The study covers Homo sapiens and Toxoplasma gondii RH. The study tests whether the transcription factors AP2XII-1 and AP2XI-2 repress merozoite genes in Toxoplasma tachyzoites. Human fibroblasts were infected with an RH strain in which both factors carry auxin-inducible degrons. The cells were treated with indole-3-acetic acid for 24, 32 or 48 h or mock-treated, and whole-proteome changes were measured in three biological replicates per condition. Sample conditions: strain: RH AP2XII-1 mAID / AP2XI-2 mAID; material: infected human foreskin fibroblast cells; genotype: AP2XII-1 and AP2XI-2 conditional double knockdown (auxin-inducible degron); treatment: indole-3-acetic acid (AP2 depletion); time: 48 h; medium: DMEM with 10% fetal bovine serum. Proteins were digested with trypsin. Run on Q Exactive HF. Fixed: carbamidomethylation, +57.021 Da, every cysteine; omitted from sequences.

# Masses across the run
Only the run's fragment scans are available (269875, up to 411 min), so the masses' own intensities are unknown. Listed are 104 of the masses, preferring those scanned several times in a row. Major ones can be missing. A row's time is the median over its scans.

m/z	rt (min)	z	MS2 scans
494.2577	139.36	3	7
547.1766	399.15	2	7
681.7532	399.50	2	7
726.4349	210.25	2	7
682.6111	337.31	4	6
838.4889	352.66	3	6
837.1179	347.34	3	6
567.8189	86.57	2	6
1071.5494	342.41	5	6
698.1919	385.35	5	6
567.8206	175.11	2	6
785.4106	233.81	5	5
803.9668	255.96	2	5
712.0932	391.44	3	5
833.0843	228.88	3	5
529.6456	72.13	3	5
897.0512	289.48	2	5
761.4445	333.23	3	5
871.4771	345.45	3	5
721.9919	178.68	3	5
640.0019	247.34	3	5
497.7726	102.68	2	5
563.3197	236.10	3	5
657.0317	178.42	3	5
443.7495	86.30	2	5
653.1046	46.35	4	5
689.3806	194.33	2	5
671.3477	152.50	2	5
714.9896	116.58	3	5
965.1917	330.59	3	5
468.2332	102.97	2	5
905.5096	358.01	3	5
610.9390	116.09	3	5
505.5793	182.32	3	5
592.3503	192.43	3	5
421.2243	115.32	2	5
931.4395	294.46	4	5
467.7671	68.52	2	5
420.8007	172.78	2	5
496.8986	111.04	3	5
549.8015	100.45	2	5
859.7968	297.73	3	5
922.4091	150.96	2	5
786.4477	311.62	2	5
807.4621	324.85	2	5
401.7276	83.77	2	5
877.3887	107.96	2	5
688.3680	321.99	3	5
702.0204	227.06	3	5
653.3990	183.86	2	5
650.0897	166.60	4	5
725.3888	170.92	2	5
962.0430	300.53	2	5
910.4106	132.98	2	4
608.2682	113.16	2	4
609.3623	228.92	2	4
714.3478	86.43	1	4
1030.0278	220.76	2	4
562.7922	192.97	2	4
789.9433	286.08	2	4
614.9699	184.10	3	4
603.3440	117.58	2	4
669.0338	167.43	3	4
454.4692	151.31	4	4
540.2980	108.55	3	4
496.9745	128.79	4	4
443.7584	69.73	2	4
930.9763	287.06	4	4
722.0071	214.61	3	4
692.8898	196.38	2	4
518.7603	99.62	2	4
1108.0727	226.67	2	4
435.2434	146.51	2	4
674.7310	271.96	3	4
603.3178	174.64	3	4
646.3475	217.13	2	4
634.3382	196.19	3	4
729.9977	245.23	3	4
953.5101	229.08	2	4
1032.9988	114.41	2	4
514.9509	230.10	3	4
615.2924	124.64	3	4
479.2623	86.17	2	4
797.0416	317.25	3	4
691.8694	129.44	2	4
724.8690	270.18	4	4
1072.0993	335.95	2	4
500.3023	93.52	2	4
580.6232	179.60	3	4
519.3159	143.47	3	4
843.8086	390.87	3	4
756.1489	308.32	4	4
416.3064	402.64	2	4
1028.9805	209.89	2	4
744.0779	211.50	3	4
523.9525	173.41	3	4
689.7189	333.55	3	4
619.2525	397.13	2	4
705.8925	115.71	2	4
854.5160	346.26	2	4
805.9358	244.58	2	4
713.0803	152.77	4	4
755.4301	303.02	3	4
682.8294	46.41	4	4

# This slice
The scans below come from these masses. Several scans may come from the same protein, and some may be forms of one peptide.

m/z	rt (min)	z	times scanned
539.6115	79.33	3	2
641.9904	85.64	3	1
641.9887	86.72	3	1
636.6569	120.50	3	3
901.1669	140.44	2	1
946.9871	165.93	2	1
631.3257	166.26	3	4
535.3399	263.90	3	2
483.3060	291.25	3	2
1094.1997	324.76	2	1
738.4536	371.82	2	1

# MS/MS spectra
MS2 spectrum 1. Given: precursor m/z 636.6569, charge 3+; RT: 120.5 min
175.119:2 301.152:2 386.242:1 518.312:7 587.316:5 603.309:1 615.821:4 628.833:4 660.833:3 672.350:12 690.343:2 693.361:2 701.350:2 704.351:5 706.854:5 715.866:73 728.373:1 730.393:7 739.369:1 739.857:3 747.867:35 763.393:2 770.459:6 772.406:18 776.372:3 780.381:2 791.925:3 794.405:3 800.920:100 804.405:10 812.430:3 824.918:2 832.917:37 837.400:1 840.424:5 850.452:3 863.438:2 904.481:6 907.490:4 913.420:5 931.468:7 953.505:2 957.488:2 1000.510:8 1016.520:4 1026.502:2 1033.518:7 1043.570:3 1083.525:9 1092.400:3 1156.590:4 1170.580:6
Call: SGVGISSM(+15.99)GVMRPDLVMR
Confidence in the match: very strong
From: V-type proton ATPase proteolipid subunit (BN1205_063620, A0A0F7V7K8, Toxoplasma gondii)
What each peak is:
ion	m/z
y1	175.119
b4	301.152
y4	518.312
y10 2+	587.316
y11-CH4SO 2+	628.833
y11 2+	660.833
y12-CH4SO 2+	672.350
y12 2+	704.351
y13-CH4SO 2+	715.866
y6	730.393
y13 2+	747.867
y14-CH4SO 2+	772.406
y15-CH4SO 2+	800.920
y14 2+	804.405
y15 2+	832.917
y8-NH3	1000.510
y10-NH3	1156.590

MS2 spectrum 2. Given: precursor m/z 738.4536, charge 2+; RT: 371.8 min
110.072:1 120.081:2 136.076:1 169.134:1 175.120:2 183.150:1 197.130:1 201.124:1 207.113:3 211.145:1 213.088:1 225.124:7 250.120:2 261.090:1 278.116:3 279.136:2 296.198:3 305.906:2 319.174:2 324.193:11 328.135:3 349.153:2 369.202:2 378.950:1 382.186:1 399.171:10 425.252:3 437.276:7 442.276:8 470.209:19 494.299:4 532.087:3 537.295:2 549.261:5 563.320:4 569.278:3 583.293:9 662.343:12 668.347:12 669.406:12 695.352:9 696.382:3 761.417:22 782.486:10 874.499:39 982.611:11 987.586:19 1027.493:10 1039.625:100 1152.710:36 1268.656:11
Call: (+27.99)-VPVLGSLLNLPGIR
Confidence in the match: strong
From: Vesicle transport protein GOT1B (GOLT1B, Q9Y3E0, Homo sapiens)
What each peak is:
ion	m/z
y1	175.120
internal LP-CO	183.150
a2	197.130
internal SL	201.124
b2-H2O	207.113
internal LP	211.145
b2	225.124
a3	296.198
b3	324.193
y4-NH3	425.252
b4	437.276
y4	442.276
b5	494.299
b6-H2O	563.320
y6	669.406
y7	782.486
y9	982.611
y10	1039.625
y11	1152.710

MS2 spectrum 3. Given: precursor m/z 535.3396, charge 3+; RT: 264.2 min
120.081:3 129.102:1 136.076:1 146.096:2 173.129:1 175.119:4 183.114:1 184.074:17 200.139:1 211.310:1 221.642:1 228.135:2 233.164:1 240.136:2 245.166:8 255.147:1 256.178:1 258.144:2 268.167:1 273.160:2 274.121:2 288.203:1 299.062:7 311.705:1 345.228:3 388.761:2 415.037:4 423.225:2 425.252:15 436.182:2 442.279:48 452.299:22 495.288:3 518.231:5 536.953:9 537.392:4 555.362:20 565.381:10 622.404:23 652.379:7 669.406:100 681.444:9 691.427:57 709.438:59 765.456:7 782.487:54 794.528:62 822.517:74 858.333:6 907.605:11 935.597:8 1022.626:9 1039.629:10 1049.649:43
Against scan 2, this peptide measures about 128.10 Da heavier. Recurring here: scan 2's y1, y4, y6, y7 and y10. Shifted by that mass: scan 2's b3 to 452.299 (b4 here), b4 to 565.381 (b5 here), b5 to 622.404 (b6 here).
Call: RVPVLGSLLNLPGIR
Confidence in the match: very strong
From: Vesicle transport protein GOT1B (GOLT1B, Q9Y3E0, Homo sapiens)
What each peak is:
ion	m/z
y1	175.119
internal LN-CO	200.139
y4 2+	221.642
internal LN	228.135
internal LGS-H2O	240.136
b2	256.178
internal LGS	258.144
internal LPG	268.167
y2	288.203
b6 2+	311.705
y3	345.228
y4-NH3	425.252
y4	442.279
b4	452.299
a5	537.392
y5	555.362
b5	565.381
b6	622.404
y6-NH3	652.379
y6	669.406
a7	681.444
b7-H2O	691.427
b7	709.438
y7-NH3	765.456
y7	782.487
a8	794.528
b8	822.517
a9	907.605
b9	935.597
y10	1039.629
b10	1049.649

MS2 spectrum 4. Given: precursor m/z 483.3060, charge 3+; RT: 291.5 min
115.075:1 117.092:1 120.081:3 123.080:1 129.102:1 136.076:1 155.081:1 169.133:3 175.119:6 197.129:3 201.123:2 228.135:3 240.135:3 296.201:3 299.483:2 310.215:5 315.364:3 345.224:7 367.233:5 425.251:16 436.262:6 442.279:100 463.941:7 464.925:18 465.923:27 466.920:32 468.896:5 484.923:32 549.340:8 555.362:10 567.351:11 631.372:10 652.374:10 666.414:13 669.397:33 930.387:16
Relative to scan 2, this peptide measures about 28.00 Da lighter. Recurring here: scan 2's y1, y4 and y6. Shifted by that mass: that scan's b2 to 197.129, b3 to 296.201.
Call: VPVLGSLLNLPGIR
Confidence in the match: very strong
From: Vesicle transport protein GOT1B (GOLT1B, Q9Y3E0, Homo sapiens)
What each peak is:
ion	m/z
internal PG	155.081
a2	169.133
y1	175.119
b2	197.129
internal SL	201.123
internal LN	228.135
b3	296.201
internal PVL	310.215
y3	345.224
internal PVLG	367.233
y4-NH3	425.251
y4	442.279
y5	555.362
internal PVLGSL	567.351
y6-NH3	652.374
b7	666.414
y6	669.397

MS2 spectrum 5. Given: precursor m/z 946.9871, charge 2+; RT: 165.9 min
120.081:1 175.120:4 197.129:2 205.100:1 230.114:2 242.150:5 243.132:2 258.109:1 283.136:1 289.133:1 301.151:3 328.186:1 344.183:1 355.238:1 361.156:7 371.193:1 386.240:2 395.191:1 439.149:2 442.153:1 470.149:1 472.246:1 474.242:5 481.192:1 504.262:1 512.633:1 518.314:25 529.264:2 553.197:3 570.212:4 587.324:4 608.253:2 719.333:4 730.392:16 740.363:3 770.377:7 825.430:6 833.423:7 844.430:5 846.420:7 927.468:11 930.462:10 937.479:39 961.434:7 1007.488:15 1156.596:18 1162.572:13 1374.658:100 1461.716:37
Call: SGVGISSMGVMRPDLVMR selected as M+1
Confidence in the match: strong
From: V-type proton ATPase proteolipid subunit (BN1205_063620, A0A0F7V7K8, Toxoplasma gondii)
What each peak is:
ion	m/z
y1	175.120
y2-NH3	289.133
b4	301.151
internal DLV	328.186
y4	518.314
y6	730.392
parent-H2O 2+	937.479
y10-NH3	1156.596
b12	1162.572
b14	1374.658
y13-NH3	1461.716

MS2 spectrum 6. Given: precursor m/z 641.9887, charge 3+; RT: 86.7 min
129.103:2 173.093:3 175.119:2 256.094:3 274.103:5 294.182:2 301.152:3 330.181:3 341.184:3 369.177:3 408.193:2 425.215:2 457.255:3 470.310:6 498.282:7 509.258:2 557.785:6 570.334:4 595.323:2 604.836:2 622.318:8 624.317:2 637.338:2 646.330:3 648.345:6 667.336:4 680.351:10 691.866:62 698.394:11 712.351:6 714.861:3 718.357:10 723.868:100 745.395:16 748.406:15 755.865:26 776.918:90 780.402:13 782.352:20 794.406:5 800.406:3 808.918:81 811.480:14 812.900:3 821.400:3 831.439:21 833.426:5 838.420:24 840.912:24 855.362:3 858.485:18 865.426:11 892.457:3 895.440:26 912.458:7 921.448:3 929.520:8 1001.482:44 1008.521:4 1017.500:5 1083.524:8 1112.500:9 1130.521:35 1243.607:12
Call: SGVGISSM(+15.99)GVMRPDLVM(+15.99)R
Confidence in the match: weak
Competing matches: SGVGISSM(+15.99)GVM(+15.99)RPDLVMR - very weak; SGVGISSMGVM(+15.99)RPDLVM(+15.99)R - very weak
From: V-type proton ATPase proteolipid subunit (BN1205_063620, A0A0F7V7K8, Toxoplasma gondii)
What each peak is, taking the likeliest candidate:
ion	m/z
y1	175.119
b4	301.152
y4-CH4SO	470.310
y10 2+	595.323
y12-CH4SO 2+	680.351
y12 2+	712.351
y13-CH4SO 2+	723.868
y13 2+	755.865
y15-CH4SO 2+	808.918
y15 2+	840.912
Looks chimeric with: TDGPVIQLPNAR/2 at m/z 640.85, with b3 274.103, y4 457.255, y5 570.334, y6 698.394, y7 811.480

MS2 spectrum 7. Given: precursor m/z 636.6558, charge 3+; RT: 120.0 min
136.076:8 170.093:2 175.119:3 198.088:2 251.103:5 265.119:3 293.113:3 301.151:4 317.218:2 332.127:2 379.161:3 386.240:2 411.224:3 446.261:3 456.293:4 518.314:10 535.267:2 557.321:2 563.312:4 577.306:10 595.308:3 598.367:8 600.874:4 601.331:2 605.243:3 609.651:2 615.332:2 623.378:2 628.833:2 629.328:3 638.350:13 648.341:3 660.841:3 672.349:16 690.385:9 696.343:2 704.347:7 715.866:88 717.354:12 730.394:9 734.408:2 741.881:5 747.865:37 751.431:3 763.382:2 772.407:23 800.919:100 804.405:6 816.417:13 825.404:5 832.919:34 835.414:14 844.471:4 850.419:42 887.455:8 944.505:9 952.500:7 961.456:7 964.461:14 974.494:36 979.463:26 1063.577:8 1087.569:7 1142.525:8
The same precursor as scan 1. A modification may sit on another residue here, which would move the fragments between the two sites. Recurring here: scan 1's y1, y4, y6, y11 2+, y12 2+, y13 2+, y14 2+ and y15 2+.
Call: SGVGISSMGVM(+15.99)RPDLVMR
Confidence in the match: moderate
Competing matches: SGVGISSM(+15.99)GVMRPDLVMR - very weak
From: V-type proton ATPase proteolipid subunit (BN1205_063620, A0A0F7V7K8, Toxoplasma gondii)
What each peak is, taking the likeliest candidate:
ion	m/z
y1	175.119
b4	301.151
y4	518.314
y10-CH4SO 2+	563.312
y10 2+	595.308
y5-H2O	615.332
y11-CH4SO 2+	628.833
y11 2+	660.841
y12-CH4SO 2+	672.349
y12 2+	704.347
y13-CH4SO 2+	715.866
y6	730.394
y13 2+	747.865
y14-CH4SO 2+	772.407
y15-CH4SO 2+	800.919
y14 2+	804.405
y15 2+	832.919
Looks chimeric with: GAYECLMEAVK/2 at m/z 635.80, with y3 317.218, y4 446.261, y5 577.306, y6 690.385, y7 850.419, y8 979.463, y9 1142.525

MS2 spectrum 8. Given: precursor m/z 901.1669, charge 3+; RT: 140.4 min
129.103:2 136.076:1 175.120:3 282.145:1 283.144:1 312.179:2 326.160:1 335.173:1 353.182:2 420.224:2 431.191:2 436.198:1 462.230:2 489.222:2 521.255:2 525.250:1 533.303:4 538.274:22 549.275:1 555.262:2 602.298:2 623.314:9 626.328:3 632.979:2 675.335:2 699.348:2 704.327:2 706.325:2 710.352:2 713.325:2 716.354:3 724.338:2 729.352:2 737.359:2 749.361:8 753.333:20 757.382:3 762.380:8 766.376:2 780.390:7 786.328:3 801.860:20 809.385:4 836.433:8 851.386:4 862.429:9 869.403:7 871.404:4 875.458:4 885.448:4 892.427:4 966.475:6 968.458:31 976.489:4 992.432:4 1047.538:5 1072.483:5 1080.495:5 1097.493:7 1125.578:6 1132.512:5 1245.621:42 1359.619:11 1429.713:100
Call: none found

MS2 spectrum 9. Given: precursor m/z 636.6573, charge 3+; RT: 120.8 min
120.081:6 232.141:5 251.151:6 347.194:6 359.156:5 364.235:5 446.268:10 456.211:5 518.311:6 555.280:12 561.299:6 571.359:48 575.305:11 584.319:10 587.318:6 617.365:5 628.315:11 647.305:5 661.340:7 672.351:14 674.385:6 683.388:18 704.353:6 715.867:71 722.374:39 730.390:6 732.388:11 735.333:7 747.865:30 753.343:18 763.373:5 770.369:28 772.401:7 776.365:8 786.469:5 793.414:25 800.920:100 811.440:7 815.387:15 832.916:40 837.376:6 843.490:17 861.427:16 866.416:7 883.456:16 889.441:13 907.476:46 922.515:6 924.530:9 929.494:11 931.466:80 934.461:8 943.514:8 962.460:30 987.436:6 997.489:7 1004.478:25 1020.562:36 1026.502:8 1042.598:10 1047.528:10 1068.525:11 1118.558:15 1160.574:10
The same precursor as scan 1 and at about the same time. Recurring here: that scan's y4, y6, y10 2+, y12 2+, y13 2+ and y15 2+.
Call: SGVGISSM(+15.99)GVMRPDLVMR
Confidence in the match: strong
From: V-type proton ATPase proteolipid subunit (BN1205_063620, A0A0F7V7K8, Toxoplasma gondii)
What each peak is:
ion	m/z
y4	518.311
y10 2+	587.318
y12-CH4SO 2+	672.351
y12 2+	704.353
y13-CH4SO 2+	715.867
y6	730.390
b8	735.333
y13 2+	747.865
y15-CH4SO 2+	800.920
y15 2+	832.916
Looks chimeric with: KDDPVTNLNNAFEVAEK/3 at m/z 635.32, with y3 347.194, b3 359.156, b4 456.211, b5 555.280, y5 575.305, y6 722.374, b7 770.369, b8 883.456, b9 997.489

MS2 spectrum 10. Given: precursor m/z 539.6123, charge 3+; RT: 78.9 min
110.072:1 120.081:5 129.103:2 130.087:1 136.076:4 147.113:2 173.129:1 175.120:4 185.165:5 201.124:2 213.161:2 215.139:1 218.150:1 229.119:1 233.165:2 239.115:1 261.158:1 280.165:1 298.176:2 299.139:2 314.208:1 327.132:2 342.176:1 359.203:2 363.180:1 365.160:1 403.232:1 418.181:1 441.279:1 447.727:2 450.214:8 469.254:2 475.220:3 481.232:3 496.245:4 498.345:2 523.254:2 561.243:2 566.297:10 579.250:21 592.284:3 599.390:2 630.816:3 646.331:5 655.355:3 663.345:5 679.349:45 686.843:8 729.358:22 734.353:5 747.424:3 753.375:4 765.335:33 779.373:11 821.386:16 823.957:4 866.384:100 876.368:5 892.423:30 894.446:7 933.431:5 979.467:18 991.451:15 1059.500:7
Call: unassigned
A peptide near this m/z would explain some peaks: VLTWESGMR/2 at m/z 539.77, with y1 175.120, b2 213.161, b3 314.208, y3 363.180, y4 450.214, y6 765.335, y7 866.384, y8 979.467

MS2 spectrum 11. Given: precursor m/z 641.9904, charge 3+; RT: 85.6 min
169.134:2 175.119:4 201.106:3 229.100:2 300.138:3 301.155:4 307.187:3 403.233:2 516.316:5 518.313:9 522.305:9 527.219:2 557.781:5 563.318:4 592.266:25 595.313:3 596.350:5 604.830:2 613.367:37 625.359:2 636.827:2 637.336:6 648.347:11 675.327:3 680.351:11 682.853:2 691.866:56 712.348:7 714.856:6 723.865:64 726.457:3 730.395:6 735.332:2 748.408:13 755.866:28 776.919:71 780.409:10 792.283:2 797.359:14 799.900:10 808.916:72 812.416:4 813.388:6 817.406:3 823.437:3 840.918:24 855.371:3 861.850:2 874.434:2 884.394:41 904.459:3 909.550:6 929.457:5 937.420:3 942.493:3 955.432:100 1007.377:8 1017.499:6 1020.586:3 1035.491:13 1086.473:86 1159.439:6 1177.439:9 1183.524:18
Against scan 9, the neutral mass is about 16.00 Da heavier. Recurring here: that scan's b8, y4 and y6. Shifted by that mass, divided by the ion's charge: that scan's y10 2+ to 595.313, y12 2+ to 712.348, y13 2+ to 755.866, y15 2+ to 840.918.
Call: SGVGISSM(+15.99)GVM(+15.99)RPDLVMR
Confidence in the match: strong
From: V-type proton ATPase proteolipid subunit (BN1205_063620, A0A0F7V7K8, Toxoplasma gondii)
What each peak is:
ion	m/z
y1	175.119
b4	301.155
y4	518.313
y10-CH4SO 2+	563.318
y10 2+	595.313
y12-CH4SO 2+	680.351
y12 2+	712.348
y13-CH4SO 2+	723.865
y6	730.395
b8	735.332
y13 2+	755.866
y15-CH4SO 2+	808.916
y15 2+	840.918

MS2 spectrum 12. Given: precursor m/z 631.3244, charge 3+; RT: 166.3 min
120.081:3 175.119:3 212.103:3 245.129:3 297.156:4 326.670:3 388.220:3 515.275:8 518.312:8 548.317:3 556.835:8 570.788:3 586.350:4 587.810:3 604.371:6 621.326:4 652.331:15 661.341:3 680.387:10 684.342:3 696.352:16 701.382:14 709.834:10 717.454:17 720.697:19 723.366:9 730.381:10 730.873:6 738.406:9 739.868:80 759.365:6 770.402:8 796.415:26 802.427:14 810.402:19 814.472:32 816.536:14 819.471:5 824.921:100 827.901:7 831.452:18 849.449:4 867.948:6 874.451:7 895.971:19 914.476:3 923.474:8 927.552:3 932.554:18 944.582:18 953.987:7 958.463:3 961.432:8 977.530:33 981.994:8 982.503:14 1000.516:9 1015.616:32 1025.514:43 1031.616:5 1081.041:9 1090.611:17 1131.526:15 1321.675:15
Relative to scan 1, the neutral mass is about 16.00 Da lighter. Recurring here: that scan's y1 and y4. Moved by the same mass, divided by the ion's charge: scan 1's y12 2+ to 696.352, y13 2+ to 739.868, y14 2+ to 796.415, y15 2+ to 824.921.
Call: SGVGISSMGVMRPDLVMR
Confidence in the match: strong
From: V-type proton ATPase proteolipid subunit (BN1205_063620, A0A0F7V7K8, Toxoplasma gondii)
What each peak is:
ion	m/z
y1	175.119
y4	518.312
y12 2+	696.352
y13 2+	739.868
y14 2+	796.415
y15 2+	824.921
y16 2+	874.451
y8-NH3	1000.516
Looks chimeric with: FPAQVLTAALTK/2 at m/z 630.37, with b2 245.129, y6 604.371, y7 717.454, y9 944.582, y10 1015.616

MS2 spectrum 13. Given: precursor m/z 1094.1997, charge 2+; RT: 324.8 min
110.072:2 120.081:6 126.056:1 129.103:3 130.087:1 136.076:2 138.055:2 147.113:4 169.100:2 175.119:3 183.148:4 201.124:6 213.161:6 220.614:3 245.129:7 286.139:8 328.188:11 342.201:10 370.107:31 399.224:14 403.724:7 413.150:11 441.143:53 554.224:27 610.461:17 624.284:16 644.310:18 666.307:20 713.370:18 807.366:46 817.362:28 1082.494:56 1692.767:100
Call: no confident match

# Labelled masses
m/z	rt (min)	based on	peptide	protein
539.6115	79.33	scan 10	not assigned	-
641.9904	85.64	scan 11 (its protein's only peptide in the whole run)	SGVGISSM(+15.99)GVM(+15.99)RPDLVMR	V-type proton ATPase proteolipid subunit (A0A0F7V7K8) (rests on one peptide)
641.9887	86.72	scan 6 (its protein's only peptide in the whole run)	SGVGISSM(+15.99)GVMRPDLVM(+15.99)R (site uncertain)	V-type proton ATPase proteolipid subunit (A0A0F7V7K8) (rests on one peptide)
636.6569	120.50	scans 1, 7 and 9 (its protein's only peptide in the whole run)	SGVGISSM(+15.99)GVMRPDLVMR	V-type proton ATPase proteolipid subunit (A0A0F7V7K8) (rests on one peptide)
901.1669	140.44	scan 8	not assigned	-
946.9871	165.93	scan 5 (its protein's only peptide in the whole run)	SGVGISSMGVMRPDLVMR selected as M+1	V-type proton ATPase proteolipid subunit (A0A0F7V7K8) (rests on one peptide)
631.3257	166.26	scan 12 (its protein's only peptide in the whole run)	SGVGISSMGVMRPDLVMR	V-type proton ATPase proteolipid subunit (A0A0F7V7K8) (rests on one peptide)
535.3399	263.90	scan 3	RVPVLGSLLNLPGIR	GOLT1B
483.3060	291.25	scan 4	VPVLGSLLNLPGIR	GOLT1B
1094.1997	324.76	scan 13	not assigned	-
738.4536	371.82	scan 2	(+27.99)-VPVLGSLLNLPGIR	GOLT1B

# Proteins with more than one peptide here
- Scans 2, 3 and 4: 2 peptides of Vesicle transport protein GOT1B (GOLT1B, Q9Y3E0, Homo sapiens). These scans cover residues 111-125 of its 138 residues.